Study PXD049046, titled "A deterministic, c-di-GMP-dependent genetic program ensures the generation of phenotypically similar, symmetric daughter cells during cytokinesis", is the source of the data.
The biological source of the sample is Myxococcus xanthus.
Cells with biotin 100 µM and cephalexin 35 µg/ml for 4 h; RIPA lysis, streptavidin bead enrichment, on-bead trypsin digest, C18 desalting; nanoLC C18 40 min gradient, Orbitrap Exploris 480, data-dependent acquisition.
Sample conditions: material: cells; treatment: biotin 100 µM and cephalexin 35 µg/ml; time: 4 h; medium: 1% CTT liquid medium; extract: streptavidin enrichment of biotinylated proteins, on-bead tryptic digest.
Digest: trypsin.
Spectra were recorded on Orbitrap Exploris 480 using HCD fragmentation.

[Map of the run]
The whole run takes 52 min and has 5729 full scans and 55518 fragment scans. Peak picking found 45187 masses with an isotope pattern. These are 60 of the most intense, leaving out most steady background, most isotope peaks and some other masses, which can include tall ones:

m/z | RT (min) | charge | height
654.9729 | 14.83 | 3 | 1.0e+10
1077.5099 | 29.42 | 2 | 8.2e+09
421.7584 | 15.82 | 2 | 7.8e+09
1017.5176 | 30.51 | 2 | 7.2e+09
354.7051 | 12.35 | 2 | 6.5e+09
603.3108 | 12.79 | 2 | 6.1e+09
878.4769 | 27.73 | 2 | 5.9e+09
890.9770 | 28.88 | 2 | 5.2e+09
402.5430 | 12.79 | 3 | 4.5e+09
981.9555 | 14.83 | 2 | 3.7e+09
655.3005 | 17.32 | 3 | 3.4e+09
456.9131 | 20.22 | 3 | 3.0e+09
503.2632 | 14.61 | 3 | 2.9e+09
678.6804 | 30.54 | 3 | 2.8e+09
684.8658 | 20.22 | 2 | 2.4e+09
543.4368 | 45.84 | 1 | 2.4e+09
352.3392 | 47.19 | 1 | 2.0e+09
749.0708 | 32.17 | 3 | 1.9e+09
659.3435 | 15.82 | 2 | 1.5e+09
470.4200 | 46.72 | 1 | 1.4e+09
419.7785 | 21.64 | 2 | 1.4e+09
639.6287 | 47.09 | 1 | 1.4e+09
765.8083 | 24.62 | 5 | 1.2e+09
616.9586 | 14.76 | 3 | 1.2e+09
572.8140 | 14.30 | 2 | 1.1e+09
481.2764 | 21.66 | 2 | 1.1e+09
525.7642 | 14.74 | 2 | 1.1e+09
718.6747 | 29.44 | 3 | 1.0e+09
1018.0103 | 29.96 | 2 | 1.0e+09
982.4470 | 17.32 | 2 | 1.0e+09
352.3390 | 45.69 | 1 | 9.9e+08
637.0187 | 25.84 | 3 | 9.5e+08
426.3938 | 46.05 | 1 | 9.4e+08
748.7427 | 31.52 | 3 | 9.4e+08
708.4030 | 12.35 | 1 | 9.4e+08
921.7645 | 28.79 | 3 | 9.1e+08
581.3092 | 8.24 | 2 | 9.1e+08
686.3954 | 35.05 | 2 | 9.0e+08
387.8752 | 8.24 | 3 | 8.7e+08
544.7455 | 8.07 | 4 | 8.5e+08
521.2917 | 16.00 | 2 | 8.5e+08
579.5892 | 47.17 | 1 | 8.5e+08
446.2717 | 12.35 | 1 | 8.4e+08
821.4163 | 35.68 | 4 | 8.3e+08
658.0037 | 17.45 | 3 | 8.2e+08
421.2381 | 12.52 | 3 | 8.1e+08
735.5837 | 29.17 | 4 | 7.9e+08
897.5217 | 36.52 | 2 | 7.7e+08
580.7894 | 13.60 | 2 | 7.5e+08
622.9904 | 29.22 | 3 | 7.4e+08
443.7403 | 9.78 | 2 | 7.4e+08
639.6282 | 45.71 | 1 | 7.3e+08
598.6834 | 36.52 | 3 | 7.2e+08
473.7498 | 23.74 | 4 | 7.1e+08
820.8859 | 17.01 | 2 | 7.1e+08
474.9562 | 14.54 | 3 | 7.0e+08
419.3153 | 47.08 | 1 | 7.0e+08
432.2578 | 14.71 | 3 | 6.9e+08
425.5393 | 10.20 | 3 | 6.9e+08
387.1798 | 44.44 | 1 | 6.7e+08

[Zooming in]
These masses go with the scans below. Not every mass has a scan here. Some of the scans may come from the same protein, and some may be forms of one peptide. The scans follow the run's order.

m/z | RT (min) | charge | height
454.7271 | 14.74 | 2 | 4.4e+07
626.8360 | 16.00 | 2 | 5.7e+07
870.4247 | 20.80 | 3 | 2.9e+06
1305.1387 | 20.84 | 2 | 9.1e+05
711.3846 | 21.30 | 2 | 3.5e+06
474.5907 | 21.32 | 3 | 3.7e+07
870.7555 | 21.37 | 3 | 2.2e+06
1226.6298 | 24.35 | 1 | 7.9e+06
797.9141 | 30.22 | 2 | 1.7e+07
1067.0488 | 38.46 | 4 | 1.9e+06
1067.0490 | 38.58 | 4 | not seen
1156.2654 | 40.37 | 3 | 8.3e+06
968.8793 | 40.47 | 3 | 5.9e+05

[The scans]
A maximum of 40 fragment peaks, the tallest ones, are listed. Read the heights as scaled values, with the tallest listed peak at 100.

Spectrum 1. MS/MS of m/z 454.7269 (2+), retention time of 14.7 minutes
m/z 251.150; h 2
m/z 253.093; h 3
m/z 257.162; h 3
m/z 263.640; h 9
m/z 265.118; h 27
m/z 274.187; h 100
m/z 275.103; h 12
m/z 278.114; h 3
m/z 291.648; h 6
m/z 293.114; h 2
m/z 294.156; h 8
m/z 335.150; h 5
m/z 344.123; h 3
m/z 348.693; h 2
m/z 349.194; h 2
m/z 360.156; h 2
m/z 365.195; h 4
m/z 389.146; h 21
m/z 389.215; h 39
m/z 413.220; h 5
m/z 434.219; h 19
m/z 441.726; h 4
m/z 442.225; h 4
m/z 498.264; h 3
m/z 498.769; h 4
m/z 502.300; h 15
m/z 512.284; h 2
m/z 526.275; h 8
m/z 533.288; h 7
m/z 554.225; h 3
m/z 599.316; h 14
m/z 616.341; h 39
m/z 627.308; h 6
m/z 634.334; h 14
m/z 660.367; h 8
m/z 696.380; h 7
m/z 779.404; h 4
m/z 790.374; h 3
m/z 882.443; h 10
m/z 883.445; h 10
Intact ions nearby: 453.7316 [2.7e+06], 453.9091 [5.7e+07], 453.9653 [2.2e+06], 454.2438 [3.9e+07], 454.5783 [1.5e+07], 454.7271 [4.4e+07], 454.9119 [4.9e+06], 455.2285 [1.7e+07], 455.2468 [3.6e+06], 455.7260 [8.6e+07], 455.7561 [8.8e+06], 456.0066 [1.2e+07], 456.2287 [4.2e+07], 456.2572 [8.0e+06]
Top candidate: EYNLDVR
Confidence: 70%
Alternatives: EYNIDVR [30%]
The sequence fits with Ile and with Leu.
From: Lipoprotein (MXAN_0522, Q1DEY2)
Assignments, assuming the first: 274.187 y2+, 616.341 y5+, 389.215 y3+, 265.118 a2+, 389.146 b3-H2O+, 502.300 y4+, 599.316 y5-NH3+, 275.103 b2-H2O+, 779.404 y6+, 257.162 y2-NH3+, 278.114 internal YN, 293.114 b2+
Likely also present: GHVALGEGLHDVR, 3+, precursor 453.91. Ions: 294.156 b3+, 365.195 b4+, 526.275 y4+, 696.380 y6+, 882.443 y8+

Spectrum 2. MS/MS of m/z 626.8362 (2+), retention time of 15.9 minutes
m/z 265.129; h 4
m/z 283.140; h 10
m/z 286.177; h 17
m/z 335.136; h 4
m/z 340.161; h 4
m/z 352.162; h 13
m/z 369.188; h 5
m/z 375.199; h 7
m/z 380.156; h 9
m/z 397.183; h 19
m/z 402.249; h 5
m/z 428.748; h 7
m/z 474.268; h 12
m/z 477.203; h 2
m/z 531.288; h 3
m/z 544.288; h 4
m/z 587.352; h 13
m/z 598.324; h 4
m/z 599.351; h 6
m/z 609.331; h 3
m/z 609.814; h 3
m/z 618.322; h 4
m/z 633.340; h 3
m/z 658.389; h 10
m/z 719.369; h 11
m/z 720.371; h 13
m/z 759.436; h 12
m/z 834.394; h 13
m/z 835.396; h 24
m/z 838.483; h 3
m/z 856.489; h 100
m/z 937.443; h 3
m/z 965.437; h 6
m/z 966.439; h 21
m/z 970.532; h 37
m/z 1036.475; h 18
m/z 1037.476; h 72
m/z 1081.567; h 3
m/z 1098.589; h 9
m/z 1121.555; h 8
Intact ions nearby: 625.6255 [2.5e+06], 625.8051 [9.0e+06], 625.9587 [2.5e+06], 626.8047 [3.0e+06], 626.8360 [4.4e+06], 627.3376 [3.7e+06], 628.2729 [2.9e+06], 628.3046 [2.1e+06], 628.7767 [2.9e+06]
Top candidate: GPQNPTAIVEAR
Confidence: 99%
From: Lipoprotein (MXAN_0522, Q1DEY2)
Assignments: 856.489 y8+, 970.532 y9+, 397.183 b4+, 587.352 y5+, 759.436 y7+, 474.268 y4+, 283.140 b3+, 658.389 y6+, 1098.589 y10+, 380.156 b4-NH3+, 428.748 y8++, 375.199 y3+, 369.188 a4+, 598.324 y11++, 265.129 b3-H2O+, 618.322 p-NH3++, 340.161 internal PQN, 838.483 y8-H2O+, 1081.567 y10-NH3+
Likely also present: TIAMDSTEGLGR, 2+, precursor 625.80. Ions: 286.177 b3+, 402.249 y4+, 531.288 y5+, 719.369 y7+, 834.394 y8+, 965.437 y9+, 1036.475 y10+

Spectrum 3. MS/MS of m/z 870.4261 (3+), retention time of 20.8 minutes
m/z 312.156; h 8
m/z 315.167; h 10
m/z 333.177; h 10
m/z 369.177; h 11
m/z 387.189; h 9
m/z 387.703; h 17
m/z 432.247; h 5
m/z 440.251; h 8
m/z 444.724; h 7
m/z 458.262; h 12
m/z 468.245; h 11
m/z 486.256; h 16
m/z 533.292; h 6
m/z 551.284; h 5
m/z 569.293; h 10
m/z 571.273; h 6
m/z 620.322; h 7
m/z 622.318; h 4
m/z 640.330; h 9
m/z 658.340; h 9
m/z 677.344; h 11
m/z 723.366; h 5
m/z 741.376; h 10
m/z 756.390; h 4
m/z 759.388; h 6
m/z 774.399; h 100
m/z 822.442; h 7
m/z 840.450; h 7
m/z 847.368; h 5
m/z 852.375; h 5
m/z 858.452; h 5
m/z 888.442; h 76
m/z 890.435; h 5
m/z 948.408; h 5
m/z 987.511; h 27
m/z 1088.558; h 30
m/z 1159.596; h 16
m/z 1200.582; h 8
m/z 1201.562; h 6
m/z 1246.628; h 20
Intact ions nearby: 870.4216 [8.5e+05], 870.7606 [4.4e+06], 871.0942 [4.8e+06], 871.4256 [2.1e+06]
Top candidate: ESLGVTATVNNGGYSATVNPGSTVEGK
Confidence: 99%
From: Lipoprotein (MXAN_0522, Q1DEY2)
Assignments: 774.399 y8+, 888.442 y9+, 1088.558 y11+, 987.511 y10+, 1246.628 y13+, 387.703 y8++, 486.256 b5+, 1159.596 y12+, 458.262 a5+, 369.177 b4-H2O+, 677.344 y7+, 468.245 b5-H2O+, 741.376 b8-H2O+, 569.293 b6-H2O+, 333.177 y3+, 315.167 y3-H2O+, 640.330 b7-H2O+, 387.189 b4+, 658.340 b7+, 1200.582 b13+, 312.156 b3-H2O+, 840.450 b9-H2O+, 444.724 y9++, 620.322 y6+, 533.292 y5+, 571.273 internal PGSTVE, 759.388 b8+, 432.247 y4+, 858.452 b9+, 756.390 y8-H2O+

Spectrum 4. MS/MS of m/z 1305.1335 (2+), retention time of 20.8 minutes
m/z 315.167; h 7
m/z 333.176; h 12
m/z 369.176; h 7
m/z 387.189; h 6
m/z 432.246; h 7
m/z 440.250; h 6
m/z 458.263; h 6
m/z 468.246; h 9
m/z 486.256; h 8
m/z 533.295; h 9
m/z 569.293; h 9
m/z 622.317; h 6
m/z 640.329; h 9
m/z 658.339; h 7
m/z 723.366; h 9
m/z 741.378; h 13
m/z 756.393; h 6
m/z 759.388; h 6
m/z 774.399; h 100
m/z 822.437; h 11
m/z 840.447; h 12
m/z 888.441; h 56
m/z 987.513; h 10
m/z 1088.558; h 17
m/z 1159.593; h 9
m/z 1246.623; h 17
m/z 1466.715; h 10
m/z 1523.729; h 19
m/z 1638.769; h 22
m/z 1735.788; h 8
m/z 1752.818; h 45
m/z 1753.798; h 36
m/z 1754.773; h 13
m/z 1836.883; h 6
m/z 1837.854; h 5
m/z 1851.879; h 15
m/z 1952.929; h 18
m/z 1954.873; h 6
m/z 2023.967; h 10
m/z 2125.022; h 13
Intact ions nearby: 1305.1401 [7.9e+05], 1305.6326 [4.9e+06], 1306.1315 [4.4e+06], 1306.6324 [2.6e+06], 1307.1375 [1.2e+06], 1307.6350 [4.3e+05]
The same neutral mass as scan 3, in a different charge state and at about the same time. Shared peaks include scan 3's y4+, y5+, y8+, y9+, y10+, y11+, y12+ and y13+.
Top candidate: ESLGVTATVNNGGYSATVNPGSTVEGK
Confidence: 99%
From: Lipoprotein (MXAN_0522, Q1DEY2)
Assignments: 774.399 y8+, 888.441 y9+, 1523.729 y16+, 1246.623 y13+, 1088.558 y11+, 741.378 b8-H2O+, 840.447 b9-H2O+, 333.176 y3+, 987.513 y10+, 1466.715 y15+, 569.293 b6-H2O+, 533.295 y5+, 640.329 b7-H2O+, 468.246 b5-H2O+, 1159.593 y12+, 486.256 b5+, 432.246 y4+, 369.176 b4-H2O+, 658.339 b7+, 315.167 y3-H2O+, 387.189 b4+, 759.388 b8+, 458.263 a5+, 756.393 y8-H2O+

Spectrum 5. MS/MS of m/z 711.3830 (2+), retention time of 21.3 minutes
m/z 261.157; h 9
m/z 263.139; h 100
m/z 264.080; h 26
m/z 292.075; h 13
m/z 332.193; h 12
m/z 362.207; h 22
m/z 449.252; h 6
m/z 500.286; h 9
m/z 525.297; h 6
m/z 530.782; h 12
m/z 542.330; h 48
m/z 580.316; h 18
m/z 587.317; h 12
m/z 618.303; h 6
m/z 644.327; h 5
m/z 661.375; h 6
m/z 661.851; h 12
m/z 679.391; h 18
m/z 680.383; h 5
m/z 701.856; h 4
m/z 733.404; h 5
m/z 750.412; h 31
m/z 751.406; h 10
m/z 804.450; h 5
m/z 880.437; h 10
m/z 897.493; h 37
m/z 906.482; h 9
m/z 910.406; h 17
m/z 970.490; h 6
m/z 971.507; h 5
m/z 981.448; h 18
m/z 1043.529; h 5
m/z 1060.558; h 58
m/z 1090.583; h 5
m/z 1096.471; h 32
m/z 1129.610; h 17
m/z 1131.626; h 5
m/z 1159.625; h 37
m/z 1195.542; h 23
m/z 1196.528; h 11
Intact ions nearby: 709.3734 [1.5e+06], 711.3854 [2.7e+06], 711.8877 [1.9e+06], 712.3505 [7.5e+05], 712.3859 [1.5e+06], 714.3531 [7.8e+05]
Top candidate: VYVYFAHPIANK
Confidence: 99%
From: Lipoprotein (MXAN_0522, Q1DEY2)
Assignments: 263.139 b2+, 1060.558 y9+, 542.330 y5+, 897.493 y8+, 1159.625 y10+, 362.207 b3+, 580.316 y10++, 679.391 y6+, 530.782 y9++, 661.851 y11++, 332.193 y3+, 880.437 b7+, 261.157 y2+, 449.252 y8++, 1043.529 y9-NH3+, 733.404 y7-NH3+, 1090.583 b9+

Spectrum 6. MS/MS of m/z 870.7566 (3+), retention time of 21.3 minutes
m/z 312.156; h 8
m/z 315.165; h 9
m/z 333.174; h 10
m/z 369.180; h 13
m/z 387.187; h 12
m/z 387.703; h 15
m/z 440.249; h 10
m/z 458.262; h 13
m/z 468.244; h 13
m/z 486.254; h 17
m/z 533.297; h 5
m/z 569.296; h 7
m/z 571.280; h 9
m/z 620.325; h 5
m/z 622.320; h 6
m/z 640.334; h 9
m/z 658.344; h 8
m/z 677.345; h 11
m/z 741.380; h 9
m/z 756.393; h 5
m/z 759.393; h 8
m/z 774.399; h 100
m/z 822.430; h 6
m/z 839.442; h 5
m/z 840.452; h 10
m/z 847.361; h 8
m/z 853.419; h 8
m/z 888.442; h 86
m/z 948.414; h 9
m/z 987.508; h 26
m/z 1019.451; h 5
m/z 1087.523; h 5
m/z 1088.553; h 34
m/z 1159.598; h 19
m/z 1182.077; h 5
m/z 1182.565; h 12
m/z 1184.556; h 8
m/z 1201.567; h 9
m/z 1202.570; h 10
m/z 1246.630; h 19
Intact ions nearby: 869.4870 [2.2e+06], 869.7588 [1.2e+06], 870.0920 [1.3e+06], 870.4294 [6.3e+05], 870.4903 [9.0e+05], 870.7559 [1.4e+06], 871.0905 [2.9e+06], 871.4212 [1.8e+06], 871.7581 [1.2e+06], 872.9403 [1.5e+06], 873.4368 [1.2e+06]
Relative to scan 3, the neutral mass is about 0.99 Da heavier. Recurring here: scan 3's y7+, y8+, y8++, y9+, y10+, y11+, y12+ and y13+. Moved by the same mass: that scan's b13+ to 1201.567.
Top candidate: ESLGVTATVNN[+0.9840]GGYSATVNPGSTVEGK
Confidence: 80%
Alternatives: ESLGVTATVN[+0.9840]NGGYSATVNPGSTVEGK [10%]
From: Lipoprotein (MXAN_0522, Q1DEY2)
Assignments, assuming the first: 774.399 y8+, 888.442 y9+, 1088.553 y11+, 987.508 y10+, 1159.598 y12+, 1246.630 y13+, 486.254 b5+, 387.703 y8++, 458.262 a5+, 468.244 b5-H2O+, 369.180 b4-H2O+, 387.187 b4+, 677.345 y7+, 333.174 y3+, 840.452 b9-H2O+, 1202.570 b13+ isotope, 640.334 b7-H2O+, 315.165 y3-H2O+, 741.380 b8-H2O+, 1201.567 b13+, 658.344 b7+, 312.156 b3-H2O+, 1184.556 b13-NH3+, 759.393 b8+, 569.296 b6-H2O+, 620.325 y6+, 756.393 y8-H2O+, 1087.523 b11+, 533.297 y5+

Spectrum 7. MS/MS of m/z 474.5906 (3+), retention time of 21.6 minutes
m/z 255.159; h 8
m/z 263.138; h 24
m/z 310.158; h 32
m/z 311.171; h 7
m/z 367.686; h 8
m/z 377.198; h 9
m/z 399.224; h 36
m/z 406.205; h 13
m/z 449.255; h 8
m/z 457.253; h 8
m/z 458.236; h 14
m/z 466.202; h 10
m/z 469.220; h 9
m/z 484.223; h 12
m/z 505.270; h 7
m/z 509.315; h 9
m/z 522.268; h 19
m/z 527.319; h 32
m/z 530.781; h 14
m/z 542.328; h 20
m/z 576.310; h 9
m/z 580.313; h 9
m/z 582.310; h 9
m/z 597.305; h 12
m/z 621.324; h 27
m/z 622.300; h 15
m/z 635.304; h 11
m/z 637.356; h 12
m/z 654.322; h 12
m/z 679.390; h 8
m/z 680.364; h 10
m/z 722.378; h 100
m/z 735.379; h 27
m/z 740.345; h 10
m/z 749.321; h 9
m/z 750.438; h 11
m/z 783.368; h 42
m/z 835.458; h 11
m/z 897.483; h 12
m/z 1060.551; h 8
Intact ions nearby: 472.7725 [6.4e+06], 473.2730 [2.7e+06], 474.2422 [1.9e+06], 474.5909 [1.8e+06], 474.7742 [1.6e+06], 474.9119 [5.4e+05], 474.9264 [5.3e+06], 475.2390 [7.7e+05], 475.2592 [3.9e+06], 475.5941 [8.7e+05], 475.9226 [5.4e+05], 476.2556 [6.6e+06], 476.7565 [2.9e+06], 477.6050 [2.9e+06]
Same neutral mass as scan 5, at another charge and at about the same time. The peaks in common include scan 5's b2+, y5+, y6+, y8+, y8++, y9+, y9++ and y10++.
Top candidate: VYVYFAHPIANK
Confidence: 99%
From: Lipoprotein (MXAN_0522, Q1DEY2)
Assignments: 263.138 b2+, 542.328 y5+, 522.268 y9-NH3++, 530.781 y9++, 897.483 y8+, 654.322 b5-H2O+, 750.438 y7+, 580.313 y10++, 1060.551 y9+, 449.255 y8++, 679.390 y6+

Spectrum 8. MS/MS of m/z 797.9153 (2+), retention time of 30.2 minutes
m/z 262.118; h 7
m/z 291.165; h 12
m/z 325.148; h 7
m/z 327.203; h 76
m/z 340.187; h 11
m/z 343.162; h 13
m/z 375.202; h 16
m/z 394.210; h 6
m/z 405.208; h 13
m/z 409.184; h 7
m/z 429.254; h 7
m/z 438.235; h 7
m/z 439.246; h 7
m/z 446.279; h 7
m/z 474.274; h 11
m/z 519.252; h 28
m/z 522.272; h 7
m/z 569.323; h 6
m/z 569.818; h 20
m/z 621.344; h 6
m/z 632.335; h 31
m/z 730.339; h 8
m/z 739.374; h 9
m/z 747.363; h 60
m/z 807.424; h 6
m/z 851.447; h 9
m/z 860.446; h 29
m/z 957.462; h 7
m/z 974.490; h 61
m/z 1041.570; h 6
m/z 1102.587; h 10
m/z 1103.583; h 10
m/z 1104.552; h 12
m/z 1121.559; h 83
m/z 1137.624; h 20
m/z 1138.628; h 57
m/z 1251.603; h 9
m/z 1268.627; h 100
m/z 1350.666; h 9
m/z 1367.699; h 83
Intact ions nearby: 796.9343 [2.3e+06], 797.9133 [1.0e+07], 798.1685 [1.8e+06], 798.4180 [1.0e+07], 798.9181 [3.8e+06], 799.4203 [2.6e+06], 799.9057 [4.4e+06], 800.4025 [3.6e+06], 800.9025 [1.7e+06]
Top candidate: VQVFFNIDLNNSGK
Confidence: 99%
From: Lipoprotein (MXAN_0522, Q1DEY2)
Assignments: 1268.627 y11+, 1367.699 y12+, 1121.559 y10+, 327.203 b3+, 974.490 y9+, 747.363 y7+, 632.335 y6+, 860.446 y8+, 519.252 y5+, 375.202 internal QVF, 343.162 internal NID, 405.208 y4+, 291.165 y3+, 474.274 b4+, 1350.666 y12-NH3+, 1251.603 y11-NH3+, 739.374 y13-H2O++, 730.339 y7-NH3+, 957.462 y9-NH3+, 522.272 internal QVFF, 262.118 internal FN, 446.279 a4+, 409.184 internal FFN, 621.344 b5+, 394.210 internal VFF

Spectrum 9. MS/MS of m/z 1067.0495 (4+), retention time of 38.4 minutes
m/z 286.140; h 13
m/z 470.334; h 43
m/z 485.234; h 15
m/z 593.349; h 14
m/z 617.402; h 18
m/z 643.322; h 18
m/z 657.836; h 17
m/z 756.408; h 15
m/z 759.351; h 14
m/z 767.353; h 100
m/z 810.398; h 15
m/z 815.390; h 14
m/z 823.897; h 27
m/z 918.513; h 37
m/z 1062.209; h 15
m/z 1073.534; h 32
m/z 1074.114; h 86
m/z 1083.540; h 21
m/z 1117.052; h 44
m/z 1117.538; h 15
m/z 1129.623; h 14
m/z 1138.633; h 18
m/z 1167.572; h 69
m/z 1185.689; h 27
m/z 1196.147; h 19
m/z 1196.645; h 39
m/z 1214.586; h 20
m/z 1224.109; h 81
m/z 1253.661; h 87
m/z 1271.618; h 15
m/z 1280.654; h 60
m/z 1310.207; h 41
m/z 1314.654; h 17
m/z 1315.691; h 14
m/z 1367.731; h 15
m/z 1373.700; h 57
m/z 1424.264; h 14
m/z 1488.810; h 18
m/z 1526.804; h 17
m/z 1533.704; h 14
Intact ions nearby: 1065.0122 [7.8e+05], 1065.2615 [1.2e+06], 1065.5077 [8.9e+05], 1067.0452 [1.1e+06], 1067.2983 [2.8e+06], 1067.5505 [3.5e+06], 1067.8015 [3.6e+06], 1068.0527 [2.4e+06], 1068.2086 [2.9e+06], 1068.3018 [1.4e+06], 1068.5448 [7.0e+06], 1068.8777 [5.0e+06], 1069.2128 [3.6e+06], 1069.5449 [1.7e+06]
Top candidate: LGDAQGEKGNLMGFDLIDDEPTLPLHTTTPAETAVFPIIK
Confidence: 90%
From: Lipoprotein (MXAN_0522, Q1DEY2)
Assignments: 767.353 b15++, 1253.661 y23++, 1074.114 y20++, 1373.700 b39+++, 470.334 y4+, 1310.207 y24++, 1196.645 y22++ isotope, 918.513 y17++, 1185.689 y11+, 823.897 b16++, 1083.540 b11+, 1214.586 b12+, 1196.147 y22++, 617.402 y5+, 1138.633 y21++, 485.234 b5+, 1271.618 b13+, 1129.623 y21-H2O++, 1424.264 y26++, 593.349 y11++, 815.390 b16-NH3++, 1533.704 b15+, 286.140 b3+

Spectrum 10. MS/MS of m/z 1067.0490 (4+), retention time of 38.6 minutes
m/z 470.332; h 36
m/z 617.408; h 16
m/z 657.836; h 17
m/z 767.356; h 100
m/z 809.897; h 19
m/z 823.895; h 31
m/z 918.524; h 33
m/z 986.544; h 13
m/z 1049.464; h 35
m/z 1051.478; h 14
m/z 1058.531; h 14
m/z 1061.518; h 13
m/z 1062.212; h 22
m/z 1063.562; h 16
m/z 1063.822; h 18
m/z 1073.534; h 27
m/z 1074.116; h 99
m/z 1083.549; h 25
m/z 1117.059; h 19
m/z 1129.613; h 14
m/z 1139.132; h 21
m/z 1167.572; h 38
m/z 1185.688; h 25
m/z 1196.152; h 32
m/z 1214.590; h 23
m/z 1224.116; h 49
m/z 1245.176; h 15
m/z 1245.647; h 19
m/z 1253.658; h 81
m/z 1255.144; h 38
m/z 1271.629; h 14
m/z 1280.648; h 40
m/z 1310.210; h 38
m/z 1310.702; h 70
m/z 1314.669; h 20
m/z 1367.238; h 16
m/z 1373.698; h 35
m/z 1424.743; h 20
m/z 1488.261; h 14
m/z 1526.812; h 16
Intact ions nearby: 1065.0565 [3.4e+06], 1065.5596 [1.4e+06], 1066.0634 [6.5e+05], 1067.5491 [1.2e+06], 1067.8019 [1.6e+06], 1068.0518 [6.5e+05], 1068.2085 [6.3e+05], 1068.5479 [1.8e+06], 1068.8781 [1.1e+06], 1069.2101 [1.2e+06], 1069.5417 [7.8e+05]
The same precursor as scan 9 and at about the same time. The peaks in common include that scan's y4+, y5+, y11+, y17++, y20++, y22++, y23++ and y24++.
Top candidate: LGDAQGEKGNLMGFDLIDDEPTLPLHTTTPAETAVFPIIK
Confidence: 90%
From: Lipoprotein (MXAN_0522, Q1DEY2)
Assignments: 767.356 b15++, 1074.116 y20++, 1253.658 y23++, 1310.702 y24++ isotope, 1310.210 y24++, 470.332 y4+, 1373.698 b39+++, 918.524 y17++, 1196.152 y22++, 823.895 b16++, 1083.549 b11+, 1185.688 y11+, 1214.590 b12+, 617.408 y5+, 1051.478 b20-NH3++, 1271.629 b13+, 1129.613 y21-H2O++

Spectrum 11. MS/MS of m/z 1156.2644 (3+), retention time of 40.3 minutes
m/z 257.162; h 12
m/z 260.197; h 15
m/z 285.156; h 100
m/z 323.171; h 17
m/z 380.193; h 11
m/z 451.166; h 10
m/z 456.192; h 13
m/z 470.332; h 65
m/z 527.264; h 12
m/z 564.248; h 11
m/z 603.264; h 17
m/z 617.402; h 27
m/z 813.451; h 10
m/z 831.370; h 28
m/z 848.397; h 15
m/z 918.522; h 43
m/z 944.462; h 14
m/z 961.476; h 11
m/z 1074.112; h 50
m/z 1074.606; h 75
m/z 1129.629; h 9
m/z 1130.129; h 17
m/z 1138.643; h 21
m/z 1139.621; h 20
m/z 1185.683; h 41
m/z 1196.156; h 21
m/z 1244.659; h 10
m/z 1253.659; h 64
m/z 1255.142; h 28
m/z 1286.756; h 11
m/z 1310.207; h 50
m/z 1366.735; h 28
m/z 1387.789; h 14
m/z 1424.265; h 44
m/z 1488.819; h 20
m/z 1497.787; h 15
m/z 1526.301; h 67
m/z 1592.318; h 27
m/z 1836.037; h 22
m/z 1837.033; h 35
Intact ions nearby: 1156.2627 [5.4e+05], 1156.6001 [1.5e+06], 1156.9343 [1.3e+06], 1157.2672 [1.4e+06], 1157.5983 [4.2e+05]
Against scan 10, the neutral mass is about 798.40 Da lighter. Recurring here: scan 10's y4+, y5+, y11+, y17++, y20++, y22++, y23++ and y24++. Moved by the same mass: that scan's b11+ to 285.156 (b3+ here).
Top candidate: GNLMGFDLIDDEPTLPLHTTTPAETAVFPIIK
Confidence: 99%
From: Lipoprotein (MXAN_0522, Q1DEY2)
Assignments: 285.156 b3+, 1074.606 y20++ isotope, 1526.301 y28++, 470.332 y4+, 1253.659 y23++, 1310.207 y24++, 1074.112 y20++, 1424.265 y26++, 918.522 y17++, 1185.683 y11+, 1837.033 y17+ isotope, 831.370 b8-NH3+, 1366.735 y25++, 617.402 y5+, 1836.037 y17+, 1138.643 y21++, 1196.156 y22++, 1488.819 y14+, 1130.129 y21-NH3++, 603.264 b6-NH3+, 1497.787 y27++, 260.197 y2+, 848.397 b8+, 944.462 b9-NH3+, 1387.789 y13+, 456.192 b5-NH3+, 257.162 a3+, 1286.756 y12+, 961.476 b9+, 451.166 internal MGFD, 813.451 y15++, 1244.659 y23-H2O++, 1129.629 y21-H2O++

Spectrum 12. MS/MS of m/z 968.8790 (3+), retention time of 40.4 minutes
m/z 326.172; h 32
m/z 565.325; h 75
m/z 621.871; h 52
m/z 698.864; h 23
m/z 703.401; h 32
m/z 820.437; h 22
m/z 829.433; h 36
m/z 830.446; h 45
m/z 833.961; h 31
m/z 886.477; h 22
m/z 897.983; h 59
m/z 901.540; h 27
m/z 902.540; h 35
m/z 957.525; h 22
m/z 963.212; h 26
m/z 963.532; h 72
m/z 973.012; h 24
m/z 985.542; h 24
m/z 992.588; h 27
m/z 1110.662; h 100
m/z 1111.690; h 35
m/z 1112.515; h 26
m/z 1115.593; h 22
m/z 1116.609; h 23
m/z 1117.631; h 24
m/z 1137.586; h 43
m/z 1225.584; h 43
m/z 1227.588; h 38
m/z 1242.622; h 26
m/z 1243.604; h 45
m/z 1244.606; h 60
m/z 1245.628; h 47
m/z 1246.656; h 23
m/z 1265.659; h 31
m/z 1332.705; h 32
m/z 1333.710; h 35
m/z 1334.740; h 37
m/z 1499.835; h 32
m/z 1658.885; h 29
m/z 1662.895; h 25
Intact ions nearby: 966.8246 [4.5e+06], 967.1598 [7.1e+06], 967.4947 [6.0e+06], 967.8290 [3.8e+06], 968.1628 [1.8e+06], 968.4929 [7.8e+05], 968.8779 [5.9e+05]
Top candidate: NLVRPGELIHLYFNQPIQQGSLLVR
Confidence: 90%
From: Lipoprotein (MXAN_0522, Q1DEY2)
Assignments: 1110.662 y10+, 565.325 b10++, 897.983 b15++, 621.871 b11++, 1334.740 y12-H2O+, 1499.835 y13+, 703.401 b12++, 833.961 b14++, 992.588 b9+, 963.212 p-NH3+++, 1662.895 y14+

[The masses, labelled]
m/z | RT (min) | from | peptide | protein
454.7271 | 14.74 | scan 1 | EYNLDVR (I or L uncertain) | Lipoprotein (Q1DEY2)
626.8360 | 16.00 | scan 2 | GPQNPTAIVEAR | Lipoprotein (Q1DEY2)
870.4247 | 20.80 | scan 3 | ESLGVTATVNNGGYSATVNPGSTVEGK | Lipoprotein (Q1DEY2)
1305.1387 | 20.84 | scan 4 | ESLGVTATVNNGGYSATVNPGSTVEGK | Lipoprotein (Q1DEY2)
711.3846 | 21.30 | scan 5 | VYVYFAHPIANK | Lipoprotein (Q1DEY2)
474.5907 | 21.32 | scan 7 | VYVYFAHPIANK | Lipoprotein (Q1DEY2)
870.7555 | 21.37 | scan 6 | ESLGVTATVNN[+0.9840]GGYSATVNPGSTVEGK (uncertain) | Lipoprotein (Q1DEY2)
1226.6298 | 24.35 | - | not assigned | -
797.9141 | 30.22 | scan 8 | VQVFFNIDLNNSGK | Lipoprotein (Q1DEY2)
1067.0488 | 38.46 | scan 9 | LGDAQGEKGNLMGFDLIDDEPTLPLHTTTPAETAVFPIIK | Lipoprotein (Q1DEY2)
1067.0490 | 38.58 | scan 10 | LGDAQGEKGNLMGFDLIDDEPTLPLHTTTPAETAVFPIIK | Lipoprotein (Q1DEY2)
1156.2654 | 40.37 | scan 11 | GNLMGFDLIDDEPTLPLHTTTPAETAVFPIIK | Lipoprotein (Q1DEY2)
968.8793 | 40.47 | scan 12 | NLVRPGELIHLYFNQPIQQGSLLVR | Lipoprotein (Q1DEY2)

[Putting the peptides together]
- Scans 1, 2, 3, 4, 5, 6, 7, 8, 9, 10, 11 and 12: 8 peptides of Lipoprotein (MXAN_0522, Q1DEY2). These scans cover residues 292-316, 324-357, 380-391, 411-422 and 429-482 of its 548 residues.